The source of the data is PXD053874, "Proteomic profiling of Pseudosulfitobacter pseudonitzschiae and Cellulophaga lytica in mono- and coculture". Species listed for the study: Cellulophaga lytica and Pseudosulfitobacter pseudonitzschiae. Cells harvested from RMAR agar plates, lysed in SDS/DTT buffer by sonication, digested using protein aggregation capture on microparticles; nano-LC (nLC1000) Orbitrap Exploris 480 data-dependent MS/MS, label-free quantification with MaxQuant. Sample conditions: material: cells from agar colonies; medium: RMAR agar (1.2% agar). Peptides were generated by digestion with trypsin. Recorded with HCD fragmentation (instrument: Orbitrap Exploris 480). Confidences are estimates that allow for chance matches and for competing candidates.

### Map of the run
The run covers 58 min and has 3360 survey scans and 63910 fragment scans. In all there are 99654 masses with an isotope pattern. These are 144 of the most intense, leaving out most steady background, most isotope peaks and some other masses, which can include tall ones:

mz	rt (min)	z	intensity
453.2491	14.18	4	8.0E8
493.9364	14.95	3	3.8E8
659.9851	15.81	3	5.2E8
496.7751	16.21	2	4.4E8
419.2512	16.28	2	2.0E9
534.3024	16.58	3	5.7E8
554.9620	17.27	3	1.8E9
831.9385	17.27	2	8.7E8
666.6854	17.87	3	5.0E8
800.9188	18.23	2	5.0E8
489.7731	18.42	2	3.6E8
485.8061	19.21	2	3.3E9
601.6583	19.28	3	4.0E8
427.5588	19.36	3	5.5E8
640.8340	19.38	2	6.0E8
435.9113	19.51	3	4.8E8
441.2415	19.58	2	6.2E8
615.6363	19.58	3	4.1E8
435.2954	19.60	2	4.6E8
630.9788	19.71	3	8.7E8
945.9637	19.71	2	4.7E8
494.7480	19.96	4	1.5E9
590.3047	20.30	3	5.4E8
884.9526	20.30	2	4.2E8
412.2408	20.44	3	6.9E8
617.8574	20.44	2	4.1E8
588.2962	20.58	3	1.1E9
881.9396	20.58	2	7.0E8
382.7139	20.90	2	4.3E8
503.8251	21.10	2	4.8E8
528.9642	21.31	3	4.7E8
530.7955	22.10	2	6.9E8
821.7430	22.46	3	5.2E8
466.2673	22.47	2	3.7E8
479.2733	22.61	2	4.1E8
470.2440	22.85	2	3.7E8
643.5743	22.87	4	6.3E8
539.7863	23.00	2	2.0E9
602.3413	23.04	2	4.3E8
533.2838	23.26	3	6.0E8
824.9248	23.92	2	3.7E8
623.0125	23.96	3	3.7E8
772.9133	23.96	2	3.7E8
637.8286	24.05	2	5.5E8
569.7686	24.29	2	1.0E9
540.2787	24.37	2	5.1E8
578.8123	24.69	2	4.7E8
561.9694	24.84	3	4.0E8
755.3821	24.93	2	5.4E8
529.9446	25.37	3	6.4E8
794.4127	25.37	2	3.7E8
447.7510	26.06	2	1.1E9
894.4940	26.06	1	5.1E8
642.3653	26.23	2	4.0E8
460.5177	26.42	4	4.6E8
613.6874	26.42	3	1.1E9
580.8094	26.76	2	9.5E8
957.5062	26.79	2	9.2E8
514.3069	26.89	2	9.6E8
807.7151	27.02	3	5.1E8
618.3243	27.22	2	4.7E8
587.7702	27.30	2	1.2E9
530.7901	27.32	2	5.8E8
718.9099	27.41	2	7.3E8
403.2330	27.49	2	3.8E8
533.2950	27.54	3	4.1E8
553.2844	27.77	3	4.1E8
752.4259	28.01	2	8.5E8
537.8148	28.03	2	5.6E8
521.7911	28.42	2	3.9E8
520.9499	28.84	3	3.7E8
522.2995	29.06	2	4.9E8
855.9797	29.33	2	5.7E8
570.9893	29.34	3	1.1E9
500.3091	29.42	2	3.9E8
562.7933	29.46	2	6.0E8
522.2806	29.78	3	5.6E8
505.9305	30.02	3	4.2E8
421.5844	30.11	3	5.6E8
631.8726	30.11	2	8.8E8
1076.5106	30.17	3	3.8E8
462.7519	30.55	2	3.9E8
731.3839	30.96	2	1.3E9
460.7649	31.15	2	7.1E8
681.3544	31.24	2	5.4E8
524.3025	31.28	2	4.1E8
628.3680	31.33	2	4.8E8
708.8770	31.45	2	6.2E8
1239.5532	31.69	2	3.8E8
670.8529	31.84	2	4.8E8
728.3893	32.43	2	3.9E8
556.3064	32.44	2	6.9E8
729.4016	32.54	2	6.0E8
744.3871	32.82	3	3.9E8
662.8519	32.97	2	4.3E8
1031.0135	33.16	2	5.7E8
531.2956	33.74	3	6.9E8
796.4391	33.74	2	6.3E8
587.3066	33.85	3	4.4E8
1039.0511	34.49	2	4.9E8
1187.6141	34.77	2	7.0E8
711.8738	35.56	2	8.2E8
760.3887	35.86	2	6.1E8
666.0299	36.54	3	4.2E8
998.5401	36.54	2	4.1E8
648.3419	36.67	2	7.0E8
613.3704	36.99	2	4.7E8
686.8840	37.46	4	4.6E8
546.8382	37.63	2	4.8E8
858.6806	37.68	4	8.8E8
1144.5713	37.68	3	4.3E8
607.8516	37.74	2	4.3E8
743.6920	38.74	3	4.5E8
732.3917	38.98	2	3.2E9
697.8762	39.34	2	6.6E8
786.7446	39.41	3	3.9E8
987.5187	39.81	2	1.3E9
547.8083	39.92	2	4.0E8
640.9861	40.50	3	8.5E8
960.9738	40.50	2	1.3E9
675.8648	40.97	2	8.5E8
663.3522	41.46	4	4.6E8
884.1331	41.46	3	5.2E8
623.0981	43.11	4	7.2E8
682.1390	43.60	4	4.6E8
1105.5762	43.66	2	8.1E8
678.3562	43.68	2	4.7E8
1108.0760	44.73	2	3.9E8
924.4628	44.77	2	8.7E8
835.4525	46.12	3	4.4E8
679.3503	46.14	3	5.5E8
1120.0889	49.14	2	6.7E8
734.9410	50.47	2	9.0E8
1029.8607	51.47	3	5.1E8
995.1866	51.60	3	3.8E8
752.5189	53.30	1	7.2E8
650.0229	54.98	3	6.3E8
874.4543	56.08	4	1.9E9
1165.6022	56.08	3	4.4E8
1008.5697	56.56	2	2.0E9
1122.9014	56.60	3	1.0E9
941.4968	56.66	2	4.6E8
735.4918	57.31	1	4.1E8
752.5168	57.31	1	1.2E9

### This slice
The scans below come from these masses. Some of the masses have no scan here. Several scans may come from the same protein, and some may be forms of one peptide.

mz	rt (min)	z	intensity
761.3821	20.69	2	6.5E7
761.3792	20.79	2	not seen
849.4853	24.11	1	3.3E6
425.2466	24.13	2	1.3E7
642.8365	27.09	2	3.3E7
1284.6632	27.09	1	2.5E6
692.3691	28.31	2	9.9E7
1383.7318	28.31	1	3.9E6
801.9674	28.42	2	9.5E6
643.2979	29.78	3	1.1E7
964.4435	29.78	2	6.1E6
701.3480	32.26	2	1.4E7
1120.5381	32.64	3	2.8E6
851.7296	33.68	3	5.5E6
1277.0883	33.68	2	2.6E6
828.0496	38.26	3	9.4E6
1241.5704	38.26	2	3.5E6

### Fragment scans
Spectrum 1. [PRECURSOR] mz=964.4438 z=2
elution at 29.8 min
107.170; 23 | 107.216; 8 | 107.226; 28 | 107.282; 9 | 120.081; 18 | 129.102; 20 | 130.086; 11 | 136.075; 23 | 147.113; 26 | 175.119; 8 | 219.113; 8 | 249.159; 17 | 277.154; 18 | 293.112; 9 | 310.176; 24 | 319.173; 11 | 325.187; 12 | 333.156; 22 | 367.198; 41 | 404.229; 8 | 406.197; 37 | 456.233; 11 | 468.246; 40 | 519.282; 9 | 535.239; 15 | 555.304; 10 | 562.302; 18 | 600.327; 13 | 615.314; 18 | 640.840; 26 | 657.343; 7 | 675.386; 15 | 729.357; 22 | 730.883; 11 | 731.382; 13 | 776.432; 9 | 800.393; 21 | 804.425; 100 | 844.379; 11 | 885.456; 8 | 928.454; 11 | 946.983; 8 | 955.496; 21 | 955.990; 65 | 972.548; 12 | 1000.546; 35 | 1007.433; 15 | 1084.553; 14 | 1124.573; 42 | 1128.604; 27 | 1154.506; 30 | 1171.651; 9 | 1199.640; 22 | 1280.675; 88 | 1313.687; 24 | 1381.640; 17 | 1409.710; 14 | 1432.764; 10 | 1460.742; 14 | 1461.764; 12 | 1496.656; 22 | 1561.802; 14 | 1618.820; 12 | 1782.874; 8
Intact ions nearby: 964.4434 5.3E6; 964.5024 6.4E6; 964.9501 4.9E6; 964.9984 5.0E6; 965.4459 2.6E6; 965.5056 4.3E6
Annotation: 175.119 -> y1 +R, 319.173 -> y3 +GS, 456.233 -> y4 +H, 555.304 -> y5 +V, 844.379 -> y7 +C[+71.0371]D, 1007.433 -> y8 +Y, 1154.506 -> y9 +F, 1381.640 -> y12 +GGI, 1496.656 -> y13 +D, 219.113 -> b2 +FA, 333.156 -> b3 +N, 120.081 -> immonium F, 136.075 -> immonium Y
ID: FANVDGGIFYC[+71.0371]DVHGSR (confidence 0.90)
Source protein: Rieske (2Fe-2S) iron-sulfur domain protein (Celly_0393, F0RIA2)
Likely co-fragmented peptide: RIYELEPVQANFTGYK [z=2] - 147.113 -> y1, 310.176 -> y2, 367.198 -> y3, 468.246 -> y4, 562.302 -> b4, 615.314 -> y5, 675.386 -> b5, 729.357 -> y6, 800.393 -> y7, 804.425 -> b6, 928.454 -> y8, 1000.546 -> b8, 1124.573 -> y10, 1128.604 -> b9, 1199.640 -> b10, 1313.687 -> b11, 1561.802 -> b13, 1618.820 -> b14

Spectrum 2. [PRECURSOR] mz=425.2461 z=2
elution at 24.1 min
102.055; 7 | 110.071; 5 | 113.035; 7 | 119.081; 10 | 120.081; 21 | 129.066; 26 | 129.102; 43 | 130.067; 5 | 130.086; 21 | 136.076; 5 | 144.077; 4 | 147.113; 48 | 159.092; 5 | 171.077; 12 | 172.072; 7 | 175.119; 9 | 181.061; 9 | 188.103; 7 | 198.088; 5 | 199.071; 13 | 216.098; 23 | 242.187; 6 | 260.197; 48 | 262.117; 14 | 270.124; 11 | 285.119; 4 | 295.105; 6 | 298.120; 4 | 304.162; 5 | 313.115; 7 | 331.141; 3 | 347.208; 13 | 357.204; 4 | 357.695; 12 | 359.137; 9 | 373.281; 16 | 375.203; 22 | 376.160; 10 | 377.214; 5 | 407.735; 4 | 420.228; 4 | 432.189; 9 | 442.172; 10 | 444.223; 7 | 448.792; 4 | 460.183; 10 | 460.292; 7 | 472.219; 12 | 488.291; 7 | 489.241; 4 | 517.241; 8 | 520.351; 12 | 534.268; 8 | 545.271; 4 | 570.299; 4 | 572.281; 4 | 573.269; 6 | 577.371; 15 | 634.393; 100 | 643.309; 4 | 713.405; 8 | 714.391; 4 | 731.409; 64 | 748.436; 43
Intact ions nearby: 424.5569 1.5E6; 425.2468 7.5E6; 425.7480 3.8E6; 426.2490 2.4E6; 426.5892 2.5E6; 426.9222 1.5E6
Annotation: 147.113 -> y1 +K, 260.197 -> y2 +L, 373.281 -> y3 +I, 520.351 -> y4 +F, 577.371 -> y5 +G, 634.393 -> y6 +G, 748.436 -> y7 +N, 216.098 -> b2 +TN, 129.102 -> y1-H2O, 130.086 -> y1-NH3, 242.187 -> y2-H2O, 731.409 -> y7-NH3, 198.088 -> b2-H2O, 199.071 -> b2-NH3, 313.115 -> b4-NH3, 460.183 -> b5-NH3, 572.281 -> b6-H2O, 573.269 -> b6-NH3, 188.103 -> a2, 144.077 -> internal-NG-CO, 172.072 -> internal-NG, 262.117 -> internal-GGF, 375.203 -> internal-GGFI, 376.160 -> internal-NGGF, 120.081 -> immonium F
ID: TNGGFILK (confidence 0.99)
Source protein: Rieske (2Fe-2S) iron-sulfur domain protein (Celly_0393, F0RIA2)

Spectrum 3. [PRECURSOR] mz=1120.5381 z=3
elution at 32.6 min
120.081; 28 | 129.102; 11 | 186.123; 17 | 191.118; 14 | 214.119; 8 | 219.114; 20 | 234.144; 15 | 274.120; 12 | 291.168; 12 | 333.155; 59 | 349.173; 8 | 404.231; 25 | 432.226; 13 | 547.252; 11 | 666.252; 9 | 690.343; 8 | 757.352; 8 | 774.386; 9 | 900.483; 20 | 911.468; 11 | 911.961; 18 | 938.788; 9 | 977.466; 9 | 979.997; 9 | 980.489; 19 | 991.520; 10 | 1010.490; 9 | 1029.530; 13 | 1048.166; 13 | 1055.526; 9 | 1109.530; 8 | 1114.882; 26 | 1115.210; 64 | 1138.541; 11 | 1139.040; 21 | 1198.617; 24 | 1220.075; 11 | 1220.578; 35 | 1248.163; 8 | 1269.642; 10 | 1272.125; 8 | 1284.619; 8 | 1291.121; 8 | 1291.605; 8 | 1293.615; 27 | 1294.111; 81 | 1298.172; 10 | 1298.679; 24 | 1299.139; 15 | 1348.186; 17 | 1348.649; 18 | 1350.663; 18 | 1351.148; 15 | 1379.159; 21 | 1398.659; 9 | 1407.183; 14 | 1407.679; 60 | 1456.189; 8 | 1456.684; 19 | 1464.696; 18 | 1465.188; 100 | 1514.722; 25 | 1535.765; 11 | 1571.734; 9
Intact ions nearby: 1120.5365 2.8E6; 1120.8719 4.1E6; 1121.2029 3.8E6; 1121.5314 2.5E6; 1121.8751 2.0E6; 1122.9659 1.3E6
Annotation: 234.144 -> y2 +SK, 349.173 -> y3 +D, 690.343 -> y6 +NQV, 900.483 -> y8 +PL, 911.468 -> y17(2+), 979.997 -> y18(2+) +H, 1029.530 -> y19(2+) +V, 1138.541 -> y21(2+) +CD, 1220.075 -> y22(2+) +Y, 1293.615 -> y23(2+) +F, 1407.183 -> y26(2+) +GGI, 1464.696 -> y27(2+) +D, 219.114 -> b2 +FA, 333.155 -> b3 +N, 432.226 -> b4 +V, 547.252 -> b5 +D, 774.386 -> b8 +GGI, 1456.684 -> b27(2+), 129.102 -> y1-H2O, 1269.642 -> y12-H2O, 1284.619 -> y23-H2O(2+), 1398.659 -> y26-NH3(2+), 1456.189 -> y27-NH3(2+), 757.352 -> b8-NH3, 191.118 -> a2, 404.231 -> a4, 1114.882 -> precursor-NH3(3+), 120.081 -> immonium F, 1115.210 -> precursor-NH3(3+) isotope, 1139.040 -> y21(2+) isotope, 1294.111 -> y23(2+) isotope
ID: FANVDGGIFYCDVHGSRFSQTGTPLNQVDSK (confidence 0.90)
Source protein: Rieske (2Fe-2S) iron-sulfur domain protein (Celly_0393, F0RIA2)

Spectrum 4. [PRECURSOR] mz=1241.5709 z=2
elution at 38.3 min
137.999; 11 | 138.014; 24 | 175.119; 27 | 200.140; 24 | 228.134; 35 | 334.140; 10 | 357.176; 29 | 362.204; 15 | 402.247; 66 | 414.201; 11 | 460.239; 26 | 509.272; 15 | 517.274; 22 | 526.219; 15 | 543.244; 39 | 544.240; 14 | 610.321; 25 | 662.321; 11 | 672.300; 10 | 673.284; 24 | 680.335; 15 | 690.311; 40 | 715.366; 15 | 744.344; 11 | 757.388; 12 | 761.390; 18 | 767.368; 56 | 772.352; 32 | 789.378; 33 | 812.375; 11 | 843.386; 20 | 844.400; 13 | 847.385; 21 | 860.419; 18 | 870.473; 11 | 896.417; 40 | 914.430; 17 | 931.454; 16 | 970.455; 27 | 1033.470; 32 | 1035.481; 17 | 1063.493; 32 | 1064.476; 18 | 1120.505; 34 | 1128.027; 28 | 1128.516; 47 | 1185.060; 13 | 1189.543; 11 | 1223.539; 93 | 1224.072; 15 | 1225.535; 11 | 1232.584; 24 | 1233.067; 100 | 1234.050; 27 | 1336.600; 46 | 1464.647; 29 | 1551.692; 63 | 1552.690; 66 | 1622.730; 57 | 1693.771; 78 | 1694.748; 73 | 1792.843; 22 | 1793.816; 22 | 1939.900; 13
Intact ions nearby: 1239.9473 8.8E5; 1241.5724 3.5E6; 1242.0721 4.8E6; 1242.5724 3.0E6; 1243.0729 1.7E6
Annotation: 175.119 -> y1 +R, 402.247 -> y3 +QV, 517.274 -> y4 +D, 680.335 -> y5 +Y, 767.368 -> y6 +S, 896.417 -> y7 +E, 1033.470 -> y8 +H, 1120.505 -> y9 +S, 1336.600 -> y11 +IC, 1464.647 -> y12 +Q, 1551.692 -> y13 +S, 1622.730 -> y14 +A, 1693.771 -> y15 +A, 847.385 -> y15(2+), 1792.843 -> y16 +V, 1939.900 -> y17 +F, 970.455 -> y17(2+), 1063.493 -> y19(2+) +GE, 1128.027 -> y20(2+) +E, 228.134 -> b2 +NL, 357.176 -> b3 +E, 414.201 -> b4 +G, 543.244 -> b5 +E, 690.311 -> b6 +F, 789.378 -> b7 +V, 860.419 -> b8 +A, 931.454 -> b9 +A, 662.321 -> y5-H2O, 526.219 -> b5-NH3, 672.300 -> b6-H2O, 673.284 -> b6-NH3, 772.352 -> b7-NH3, 843.386 -> b8-NH3, 914.430 -> b9-NH3, 200.140 -> a2, 761.390 -> a7, 1232.584 -> precursor-H2O(2+), 1233.067 -> precursor-NH3(2+), 334.140 -> internal-GEF, 1552.690 -> y13 isotope
ID: NLEGEFVAASQICSHESYDQVR (confidence 0.90)
Source protein: Rieske (2Fe-2S) iron-sulfur domain protein (Celly_0393, F0RIA2)

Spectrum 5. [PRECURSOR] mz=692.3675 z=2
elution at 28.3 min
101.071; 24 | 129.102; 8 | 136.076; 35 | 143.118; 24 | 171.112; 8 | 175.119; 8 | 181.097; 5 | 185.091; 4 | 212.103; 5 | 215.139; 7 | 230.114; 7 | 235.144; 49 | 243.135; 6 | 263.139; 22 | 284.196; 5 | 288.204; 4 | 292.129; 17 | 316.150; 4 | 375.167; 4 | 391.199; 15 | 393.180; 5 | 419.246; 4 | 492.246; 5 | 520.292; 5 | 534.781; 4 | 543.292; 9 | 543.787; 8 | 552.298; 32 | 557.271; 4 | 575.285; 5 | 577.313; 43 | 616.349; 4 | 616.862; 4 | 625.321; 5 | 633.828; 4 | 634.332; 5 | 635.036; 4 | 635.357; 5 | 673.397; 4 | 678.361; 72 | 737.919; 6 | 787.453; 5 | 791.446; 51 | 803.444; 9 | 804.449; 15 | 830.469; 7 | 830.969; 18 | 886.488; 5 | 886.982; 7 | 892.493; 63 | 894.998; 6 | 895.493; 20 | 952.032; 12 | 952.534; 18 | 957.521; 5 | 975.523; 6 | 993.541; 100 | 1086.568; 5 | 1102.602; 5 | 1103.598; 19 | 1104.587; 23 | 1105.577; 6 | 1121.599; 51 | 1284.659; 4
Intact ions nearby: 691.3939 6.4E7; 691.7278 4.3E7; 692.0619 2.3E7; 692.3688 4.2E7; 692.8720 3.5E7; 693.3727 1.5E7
Annotation: 175.119 -> y1 +R, 288.204 -> y2 +L, 419.246 -> y3 +M, 520.292 -> y4 +T, 577.313 -> y5 +G, 678.361 -> y6 +T, 791.446 -> y7 +L, 892.493 -> y8 +T, 993.541 -> y9 +T, 1121.599 -> y10 +Q, 1284.659 -> y11 +Y, 263.139 -> b2 +VY, 391.199 -> b3 +Q, 492.246 -> b4 +T, 975.523 -> y9-H2O, 1103.598 -> y10-H2O, 552.298 -> y10-H2O(2+), 633.828 -> y11-H2O(2+), 575.285 -> b5-H2O, 235.144 -> a2, 212.103 -> internal-QT-H2O, 215.139 -> internal-TL, 230.114 -> internal-QT, 292.129 -> internal-YQ, 375.167 -> internal-YQT-H2O, 393.180 -> internal-YQT, 101.071 -> immonium Q, 136.076 -> immonium Y, 634.332 -> y11-H2O(2+) isotope
ID: VYQTTLTGTMLR (confidence 0.99)
Source protein: Rieske (2Fe-2S) iron-sulfur domain protein (Celly_0393, F0RIA2)

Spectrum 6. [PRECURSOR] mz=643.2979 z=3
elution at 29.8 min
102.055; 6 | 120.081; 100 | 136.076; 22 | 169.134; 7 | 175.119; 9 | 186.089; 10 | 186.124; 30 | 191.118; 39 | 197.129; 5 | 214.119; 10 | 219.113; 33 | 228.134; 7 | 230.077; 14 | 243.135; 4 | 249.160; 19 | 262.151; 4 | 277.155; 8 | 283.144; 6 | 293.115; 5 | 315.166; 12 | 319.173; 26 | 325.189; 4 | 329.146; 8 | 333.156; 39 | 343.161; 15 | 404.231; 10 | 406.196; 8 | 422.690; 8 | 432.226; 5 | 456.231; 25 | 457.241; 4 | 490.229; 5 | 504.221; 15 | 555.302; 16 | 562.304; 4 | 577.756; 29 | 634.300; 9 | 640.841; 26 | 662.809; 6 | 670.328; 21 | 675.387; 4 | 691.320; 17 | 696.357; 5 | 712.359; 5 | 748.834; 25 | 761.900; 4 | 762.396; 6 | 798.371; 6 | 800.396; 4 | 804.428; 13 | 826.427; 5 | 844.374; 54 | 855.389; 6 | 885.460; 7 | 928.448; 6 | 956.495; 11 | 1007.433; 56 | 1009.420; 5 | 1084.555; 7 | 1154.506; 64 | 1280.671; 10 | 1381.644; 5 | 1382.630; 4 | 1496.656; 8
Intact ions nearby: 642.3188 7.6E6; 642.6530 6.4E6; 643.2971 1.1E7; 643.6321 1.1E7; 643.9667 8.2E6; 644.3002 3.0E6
Same neutral mass as scan 1, in a different charge state and at about the same time. Shared peaks include that scan's y3, y4, y5, y7, y8, y9, y12 and y13.
Annotation: 175.119 -> y1 +R, 262.151 -> y2 +S, 319.173 -> y3 +G, 456.231 -> y4 +H, 555.302 -> y5 +V, 670.328 -> y6 +D, 844.374 -> y7 +C[+71.0371], 422.690 -> y7(2+), 1007.433 -> y8 +Y, 504.221 -> y8(2+), 1154.506 -> y9 +F, 577.756 -> y9(2+), 634.300 -> y10(2+) +I, 662.809 -> y11(2+) +G, 1381.644 -> y12 +G, 691.320 -> y12(2+), 1496.656 -> y13 +D, 748.834 -> y13(2+), 798.371 -> y14(2+) +V, 855.389 -> y15(2+) +N, 219.113 -> b2 +FA, 333.156 -> b3 +N, 432.226 -> b4 +V, 191.118 -> a2, 404.231 -> a4, 186.089 -> internal-AN, 186.124 -> internal-NV-CO, 214.119 -> internal-NV, 228.134 -> internal-GGI, 230.077 -> internal-DGG, 329.146 -> internal-NVD, 343.161 -> internal-DGGI, 120.081 -> immonium F, 136.076 -> immonium Y
ID: FANVDGGIFYC[+71.0371]DVHGSR (confidence 0.90)
Source protein: Rieske (2Fe-2S) iron-sulfur domain protein (Celly_0393, F0RIA2)
Likely co-fragmented peptide: RIYELEPVQANFTGYK [z=3] - 675.387 -> b5, 800.396 -> y7, 804.428 -> b6, 928.448 -> y8

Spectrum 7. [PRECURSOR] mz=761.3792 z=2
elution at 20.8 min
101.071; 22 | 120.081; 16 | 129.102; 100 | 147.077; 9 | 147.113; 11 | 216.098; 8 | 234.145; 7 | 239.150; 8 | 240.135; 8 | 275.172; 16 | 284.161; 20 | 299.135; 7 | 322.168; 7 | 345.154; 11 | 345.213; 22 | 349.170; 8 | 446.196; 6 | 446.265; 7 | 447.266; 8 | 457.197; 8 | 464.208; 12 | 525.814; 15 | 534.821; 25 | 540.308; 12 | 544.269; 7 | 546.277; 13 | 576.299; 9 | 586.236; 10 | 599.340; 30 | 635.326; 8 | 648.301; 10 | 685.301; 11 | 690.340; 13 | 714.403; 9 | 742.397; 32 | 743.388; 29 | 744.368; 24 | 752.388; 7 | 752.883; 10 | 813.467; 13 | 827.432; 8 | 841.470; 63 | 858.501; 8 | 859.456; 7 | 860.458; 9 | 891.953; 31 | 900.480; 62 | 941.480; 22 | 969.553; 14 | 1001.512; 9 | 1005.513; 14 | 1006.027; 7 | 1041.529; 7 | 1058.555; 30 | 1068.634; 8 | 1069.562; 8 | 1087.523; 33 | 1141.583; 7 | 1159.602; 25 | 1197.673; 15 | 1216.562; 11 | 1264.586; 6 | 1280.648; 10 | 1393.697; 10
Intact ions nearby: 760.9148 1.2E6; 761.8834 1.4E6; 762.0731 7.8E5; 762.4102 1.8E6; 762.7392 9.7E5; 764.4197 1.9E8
Against scan 3, the neutral mass is about 1837.85 Da lighter. Shared peaks include that scan's y2, y3, y6 and y8.
Annotation: 147.113 -> y1 +K, 234.145 -> y2 +S, 349.170 -> y3 +D, 576.299 -> y5 +QV, 690.340 -> y6 +N, 900.480 -> y8 +PL, 1001.512 -> y9 +T, 1058.555 -> y10 +G, 1159.602 -> y11 +T, 464.208 -> b4, 129.102 -> y1-H2O, 1041.529 -> y10-NH3, 1141.583 -> y11-H2O, 635.326 -> y12-H2O(2+), 345.154 -> b3-H2O, 446.196 -> b4-H2O, 752.388 -> precursor-H2O(2+), 101.071 -> immonium Q, 120.081 -> immonium F, 752.883 -> precursor-H2O(2+) isotope
ID: FSQTGTPLNQVDSK (confidence 0.99)
Source protein: Rieske (2Fe-2S) iron-sulfur domain protein (Celly_0393, F0RIA2)

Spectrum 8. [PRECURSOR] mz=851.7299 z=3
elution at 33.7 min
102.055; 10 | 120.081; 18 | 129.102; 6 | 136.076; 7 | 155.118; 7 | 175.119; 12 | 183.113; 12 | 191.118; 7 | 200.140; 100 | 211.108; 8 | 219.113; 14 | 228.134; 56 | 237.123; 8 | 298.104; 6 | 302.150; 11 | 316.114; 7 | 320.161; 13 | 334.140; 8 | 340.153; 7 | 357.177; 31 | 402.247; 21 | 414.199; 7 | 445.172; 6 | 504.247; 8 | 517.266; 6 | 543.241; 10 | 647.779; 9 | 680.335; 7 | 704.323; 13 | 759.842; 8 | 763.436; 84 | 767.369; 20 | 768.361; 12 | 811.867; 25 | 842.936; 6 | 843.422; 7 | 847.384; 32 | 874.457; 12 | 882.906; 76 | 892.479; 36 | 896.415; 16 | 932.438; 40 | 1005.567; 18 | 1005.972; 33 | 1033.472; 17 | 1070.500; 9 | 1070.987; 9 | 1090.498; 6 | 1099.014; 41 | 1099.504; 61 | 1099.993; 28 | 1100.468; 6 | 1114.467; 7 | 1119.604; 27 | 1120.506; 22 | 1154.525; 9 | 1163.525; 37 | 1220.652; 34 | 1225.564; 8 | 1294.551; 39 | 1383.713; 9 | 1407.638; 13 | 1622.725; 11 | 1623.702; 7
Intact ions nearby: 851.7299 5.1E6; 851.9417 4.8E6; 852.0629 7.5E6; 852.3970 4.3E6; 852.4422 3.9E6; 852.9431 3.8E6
Against scan 4, this peptide measures about 71.04 Da heavier. Recurring here: scan 4's b5, y1, y3, y5, y6, y7, y8 and y9. Shifted by that mass, divided by the ion's charge: that scan's y11 to 1407.638, y13 to 1622.725, y15(2+) to 882.906, y17(2+) to 1005.972, y19(2+) to 1099.014.
Annotation: 175.119 -> y1 +R, 402.247 -> y3 +QV, 680.335 -> y5 +YD, 767.369 -> y6 +S, 896.415 -> y7 +E, 1033.472 -> y8 +H, 1120.506 -> y9 +S, 1294.551 -> y10 +C[+71.0371], 647.779 -> y10(2+), 1407.638 -> y11 +I, 704.323 -> y11(2+), 1622.725 -> y13 +SQ, 811.867 -> y13(2+), 847.384 -> y14(2+) +A, 882.906 -> y15(2+) +A, 932.438 -> y16(2+) +V, 1005.972 -> y17(2+) +F, 1070.500 -> y18(2+) +E, 1099.014 -> y19(2+) +G, 1163.525 -> y20(2+) +E, 228.134 -> b2 +NL, 357.177 -> b3 +E, 414.199 -> b4 +G, 543.241 -> b5 +E, 759.842 -> y12-NH3(2+), 1090.498 -> y19-NH3(2+), 1154.525 -> y20-H2O(2+), 211.108 -> b2-NH3, 340.153 -> b3-NH3, 200.140 -> a2, 298.104 -> internal-EGE-H2O, 316.114 -> internal-EGE, 334.140 -> internal-GEF, 102.055 -> immonium E, 120.081 -> immonium F, 136.076 -> immonium Y
ID: NLEGEFVAASQIC[+71.0371]SHESYDQVR (confidence 0.90)
Source protein: Rieske (2Fe-2S) iron-sulfur domain protein (Celly_0393, F0RIA2)
Likely co-fragmented peptide: FATYTNLEPGSYVLK [z=2] - 219.113 -> b2, 320.161 -> b3, 763.436 -> y7, 892.479 -> y8, 1005.567 -> y9, 1119.604 -> y10, 1220.652 -> y11, 1383.713 -> y12

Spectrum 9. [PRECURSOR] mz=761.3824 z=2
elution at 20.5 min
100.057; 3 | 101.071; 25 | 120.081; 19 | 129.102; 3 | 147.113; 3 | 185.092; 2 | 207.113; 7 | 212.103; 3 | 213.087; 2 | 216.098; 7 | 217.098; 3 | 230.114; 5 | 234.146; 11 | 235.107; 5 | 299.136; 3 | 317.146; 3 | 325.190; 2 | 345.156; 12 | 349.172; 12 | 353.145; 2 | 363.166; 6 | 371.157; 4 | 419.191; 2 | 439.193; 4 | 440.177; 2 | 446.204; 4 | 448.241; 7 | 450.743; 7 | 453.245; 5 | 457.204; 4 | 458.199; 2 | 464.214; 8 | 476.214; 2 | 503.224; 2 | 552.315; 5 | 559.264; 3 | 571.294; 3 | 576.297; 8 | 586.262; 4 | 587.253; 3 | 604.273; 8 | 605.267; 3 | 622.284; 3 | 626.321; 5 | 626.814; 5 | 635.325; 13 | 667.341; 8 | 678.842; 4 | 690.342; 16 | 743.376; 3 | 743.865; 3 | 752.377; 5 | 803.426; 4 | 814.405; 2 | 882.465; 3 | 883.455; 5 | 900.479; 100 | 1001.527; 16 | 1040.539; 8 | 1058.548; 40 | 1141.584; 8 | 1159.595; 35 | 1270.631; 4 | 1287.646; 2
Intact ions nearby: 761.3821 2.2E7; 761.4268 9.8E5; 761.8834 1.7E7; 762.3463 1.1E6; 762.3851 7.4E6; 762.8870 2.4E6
Same precursor as scan 7 and at about the same time. The peaks in common include scan 7's y2, y3, y5, y6, y8, y9, y10 and y11.
Annotation: 147.113 -> y1 +K, 234.146 -> y2 +S, 349.172 -> y3 +D, 448.241 -> y4 +V, 576.297 -> y5 +Q, 690.342 -> y6 +N, 803.426 -> y7 +L, 900.479 -> y8 +P, 450.743 -> y8(2+), 1001.527 -> y9 +T, 1058.548 -> y10 +G, 1159.595 -> y11 +T, 1287.646 -> y12 +Q, 235.107 -> b2 +FS, 363.166 -> b3 +Q, 464.214 -> b4 +T, 622.284 -> b6 +GT, 129.102 -> y1-H2O, 882.465 -> y8-H2O, 883.455 -> y8-NH3, 1040.539 -> y10-H2O, 1141.584 -> y11-H2O, 571.294 -> y11-H2O(2+), 635.325 -> y12-H2O(2+), 678.842 -> y13-H2O(2+), 217.098 -> b2-H2O, 345.156 -> b3-H2O, 446.204 -> b4-H2O, 503.224 -> b5-H2O, 604.273 -> b6-H2O, 814.405 -> b8-H2O, 207.113 -> a2, 752.377 -> precursor-H2O(2+), 212.103 -> internal-QT-H2O, 216.098 -> internal-SQ, 230.114 -> internal-QT, 299.136 -> internal-SQT-H2O, 317.146 -> internal-SQT, 453.245 -> internal-PLNQ, 457.204 -> internal-NQVD, 552.315 -> internal-PLNQV, 667.341 -> internal-PLNQVD, 101.071 -> immonium Q, 120.081 -> immonium F
ID: FSQTGTPLNQVDSK (confidence 0.99)
Source protein: Rieske (2Fe-2S) iron-sulfur domain protein (Celly_0393, F0RIA2)

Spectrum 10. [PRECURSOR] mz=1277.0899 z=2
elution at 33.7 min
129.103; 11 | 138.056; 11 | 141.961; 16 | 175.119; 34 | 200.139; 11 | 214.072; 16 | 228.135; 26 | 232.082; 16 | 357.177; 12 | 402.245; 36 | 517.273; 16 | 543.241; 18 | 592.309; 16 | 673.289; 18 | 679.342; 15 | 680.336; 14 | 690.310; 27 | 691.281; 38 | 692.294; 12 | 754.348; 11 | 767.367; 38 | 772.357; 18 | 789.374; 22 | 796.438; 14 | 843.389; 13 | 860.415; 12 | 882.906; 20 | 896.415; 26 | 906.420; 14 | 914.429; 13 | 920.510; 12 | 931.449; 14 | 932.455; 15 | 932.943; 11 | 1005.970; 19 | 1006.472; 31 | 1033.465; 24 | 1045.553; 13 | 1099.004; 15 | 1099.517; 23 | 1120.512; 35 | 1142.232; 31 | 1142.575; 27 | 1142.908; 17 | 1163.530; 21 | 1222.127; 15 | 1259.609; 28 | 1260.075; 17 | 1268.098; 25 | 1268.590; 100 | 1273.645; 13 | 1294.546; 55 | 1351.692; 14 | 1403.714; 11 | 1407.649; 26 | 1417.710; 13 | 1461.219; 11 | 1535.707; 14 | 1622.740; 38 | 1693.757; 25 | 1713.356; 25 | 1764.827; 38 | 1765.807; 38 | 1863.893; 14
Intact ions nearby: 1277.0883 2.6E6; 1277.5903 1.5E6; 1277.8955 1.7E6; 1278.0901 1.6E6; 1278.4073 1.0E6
Same neutral mass as scan 8, at another charge and at about the same time. The peaks in common include scan 8's y9, y10, y11, y13, y15(2+), y17(2+), y19(2+) and y20(2+).
Annotation: 175.119 -> y1 +R, 402.245 -> y3 +QV, 517.273 -> y4 +D, 680.336 -> y5 +Y, 767.367 -> y6 +S, 896.415 -> y7 +E, 1033.465 -> y8 +H, 1120.512 -> y9 +S, 1294.546 -> y10 +C[+71.0371], 1407.649 -> y11 +I, 1535.707 -> y12 +Q, 1622.740 -> y13 +S, 1693.757 -> y14 +A, 1764.827 -> y15 +A, 882.906 -> y15(2+), 1863.893 -> y16 +V, 1005.970 -> y17(2+) +F, 1099.004 -> y19(2+) +GE, 1163.530 -> y20(2+) +E, 228.135 -> b2 +NL, 357.177 -> b3 +E, 543.241 -> b5 +GE, 690.310 -> b6 +F, 789.374 -> b7 +V, 860.415 -> b8 +A, 931.449 -> b9 +A, 1259.609 -> b12 +SQI, 673.289 -> b6-NH3, 772.357 -> b7-NH3, 843.389 -> b8-NH3, 914.429 -> b9-NH3, 200.139 -> a2, 1268.098 -> precursor-H2O(2+), 1268.590 -> precursor-NH3(2+), 932.455 -> b9 isotope, 1006.472 -> y17(2+) isotope
ID: NLEGEFVAASQIC[+71.0371]SHESYDQVR (confidence 0.90)
Source protein: Rieske (2Fe-2S) iron-sulfur domain protein (Celly_0393, F0RIA2)

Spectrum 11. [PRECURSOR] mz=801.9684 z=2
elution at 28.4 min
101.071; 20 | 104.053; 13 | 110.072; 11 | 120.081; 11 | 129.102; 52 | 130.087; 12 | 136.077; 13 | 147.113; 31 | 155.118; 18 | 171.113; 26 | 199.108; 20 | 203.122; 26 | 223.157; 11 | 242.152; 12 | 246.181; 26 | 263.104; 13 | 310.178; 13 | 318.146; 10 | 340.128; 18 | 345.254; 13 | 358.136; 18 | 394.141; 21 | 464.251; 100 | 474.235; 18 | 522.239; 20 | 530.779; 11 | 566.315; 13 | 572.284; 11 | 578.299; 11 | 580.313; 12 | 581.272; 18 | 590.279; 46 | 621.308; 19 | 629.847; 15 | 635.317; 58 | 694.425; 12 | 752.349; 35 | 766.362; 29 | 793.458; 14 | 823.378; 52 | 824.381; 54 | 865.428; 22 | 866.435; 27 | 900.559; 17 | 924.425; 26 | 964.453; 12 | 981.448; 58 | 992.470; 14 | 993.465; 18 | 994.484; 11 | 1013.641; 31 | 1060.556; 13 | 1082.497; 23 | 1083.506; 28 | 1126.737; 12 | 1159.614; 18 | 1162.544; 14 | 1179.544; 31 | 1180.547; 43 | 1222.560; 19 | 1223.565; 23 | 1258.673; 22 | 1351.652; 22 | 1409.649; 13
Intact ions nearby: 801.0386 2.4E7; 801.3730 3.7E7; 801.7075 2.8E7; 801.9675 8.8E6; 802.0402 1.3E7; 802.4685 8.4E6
Compared with scan 2, this peptide measures about 753.44 Da heavier. Recurring here: scan 2's y1. Shifted by that mass: that scan's y2 to 1013.641 (y9 here), y3 to 1126.737 (y10 here).
Annotation: 147.113 -> y1 +K, 246.181 -> y2 +V, 345.254 -> y3 +V, 900.559 -> y8, 1013.641 -> y9 +L, 1126.737 -> y10 +I, 694.425 -> y13(2+) +GGF, 1060.556 -> b10, 530.779 -> b10(2+), 1159.614 -> b11 +V, 580.313 -> b11(2+), 1258.673 -> b12 +V, 629.847 -> b12(2+), 129.102 -> y1-H2O, 130.087 -> y1-NH3, 572.284 -> b6-H2O, 464.251 -> b9-H2O(2+), 793.458 -> precursor-NH3(2+), 120.081 -> immonium F
ID: TNGGFILKNDVVVVK (confidence 0.99)
Source protein: Rieske (2Fe-2S) iron-sulfur domain protein (Celly_0393, F0RIA2)

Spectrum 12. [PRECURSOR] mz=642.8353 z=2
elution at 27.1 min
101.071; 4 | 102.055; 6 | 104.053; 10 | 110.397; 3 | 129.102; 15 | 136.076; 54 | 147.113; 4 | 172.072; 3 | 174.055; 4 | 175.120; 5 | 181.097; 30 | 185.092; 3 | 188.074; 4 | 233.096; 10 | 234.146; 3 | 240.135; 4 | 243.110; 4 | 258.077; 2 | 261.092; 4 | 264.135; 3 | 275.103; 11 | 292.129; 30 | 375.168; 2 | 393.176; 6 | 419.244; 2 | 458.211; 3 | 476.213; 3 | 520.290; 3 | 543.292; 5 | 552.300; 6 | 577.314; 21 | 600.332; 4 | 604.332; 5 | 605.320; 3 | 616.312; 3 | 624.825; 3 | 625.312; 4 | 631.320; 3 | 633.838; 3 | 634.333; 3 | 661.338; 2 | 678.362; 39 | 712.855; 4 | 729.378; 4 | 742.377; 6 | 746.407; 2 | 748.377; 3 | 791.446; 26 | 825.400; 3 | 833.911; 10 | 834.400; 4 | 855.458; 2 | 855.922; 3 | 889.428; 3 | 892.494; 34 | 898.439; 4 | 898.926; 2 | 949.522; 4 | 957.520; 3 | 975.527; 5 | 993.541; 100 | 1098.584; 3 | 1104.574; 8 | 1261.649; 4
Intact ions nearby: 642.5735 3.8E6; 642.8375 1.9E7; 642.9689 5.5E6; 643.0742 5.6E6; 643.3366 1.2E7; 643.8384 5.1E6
Compared with scan 5, this peptide measures about 99.06 Da lighter. The peaks in common include that scan's y1, y3, y4, y5, y6, y7, y8 and y9. Shifted by that mass: scan 5's b3 to 292.129 (b2 here), b4 to 393.176 (b3 here).
Annotation: 175.120 -> y1 +R, 419.244 -> y3 +ML, 520.290 -> y4 +T, 577.314 -> y5 +G, 678.362 -> y6 +T, 791.446 -> y7 +L, 892.494 -> y8 +T, 993.541 -> y9 +T, 292.129 -> b2 +YQ, 393.176 -> b3 +T, 661.338 -> y6-NH3, 975.527 -> y9-H2O, 1104.574 -> y10-NH3, 552.300 -> y10-H2O(2+), 275.103 -> b2-NH3, 375.168 -> b3-H2O, 476.213 -> b4-H2O, 264.135 -> a2, 233.096 -> internal-TM, 101.071 -> immonium Q, 104.053 -> immonium M, 136.076 -> immonium Y
ID: YQTTLTGTMLR (confidence 0.99)
Source protein: Rieske (2Fe-2S) iron-sulfur domain protein (Celly_0393, F0RIA2)

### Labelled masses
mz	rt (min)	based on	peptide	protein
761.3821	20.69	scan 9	FSQTGTPLNQVDSK	Rieske (2Fe-2S) iron-sulfur domain protein (F0RIA2)
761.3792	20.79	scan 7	FSQTGTPLNQVDSK	Rieske (2Fe-2S) iron-sulfur domain protein (F0RIA2)
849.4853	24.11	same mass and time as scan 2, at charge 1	TNGGFILK	Rieske (2Fe-2S) iron-sulfur domain protein (F0RIA2)
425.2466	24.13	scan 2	TNGGFILK	Rieske (2Fe-2S) iron-sulfur domain protein (F0RIA2)
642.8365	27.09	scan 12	YQTTLTGTMLR	Rieske (2Fe-2S) iron-sulfur domain protein (F0RIA2)
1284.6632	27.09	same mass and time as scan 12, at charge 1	YQTTLTGTMLR	Rieske (2Fe-2S) iron-sulfur domain protein (F0RIA2)
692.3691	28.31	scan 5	VYQTTLTGTMLR	Rieske (2Fe-2S) iron-sulfur domain protein (F0RIA2)
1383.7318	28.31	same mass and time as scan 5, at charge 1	VYQTTLTGTMLR	Rieske (2Fe-2S) iron-sulfur domain protein (F0RIA2)
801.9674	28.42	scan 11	TNGGFILKNDVVVVK	Rieske (2Fe-2S) iron-sulfur domain protein (F0RIA2)
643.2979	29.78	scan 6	FANVDGGIFYC[+71.0371]DVHGSR	Rieske (2Fe-2S) iron-sulfur domain protein (F0RIA2)
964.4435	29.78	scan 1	FANVDGGIFYC[+71.0371]DVHGSR	Rieske (2Fe-2S) iron-sulfur domain protein (F0RIA2)
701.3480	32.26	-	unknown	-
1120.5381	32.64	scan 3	FANVDGGIFYCDVHGSRFSQTGTPLNQVDSK	Rieske (2Fe-2S) iron-sulfur domain protein (F0RIA2)
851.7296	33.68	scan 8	NLEGEFVAASQIC[+71.0371]SHESYDQVR	Rieske (2Fe-2S) iron-sulfur domain protein (F0RIA2)
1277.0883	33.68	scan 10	NLEGEFVAASQIC[+71.0371]SHESYDQVR	Rieske (2Fe-2S) iron-sulfur domain protein (F0RIA2)
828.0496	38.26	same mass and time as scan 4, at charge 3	NLEGEFVAASQICSHESYDQVR	Rieske (2Fe-2S) iron-sulfur domain protein (F0RIA2)
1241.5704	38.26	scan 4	NLEGEFVAASQICSHESYDQVR	Rieske (2Fe-2S) iron-sulfur domain protein (F0RIA2)

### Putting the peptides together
- Scans 1, 2, 3, 4, 5, 6, 7, 8, 9, 10, 11 and 12: 8 peptides of Rieske (2Fe-2S) iron-sulfur domain protein (Celly_0393, F0RIA2). These scans cover residues 60-127 and 134-145 of its 148 residues.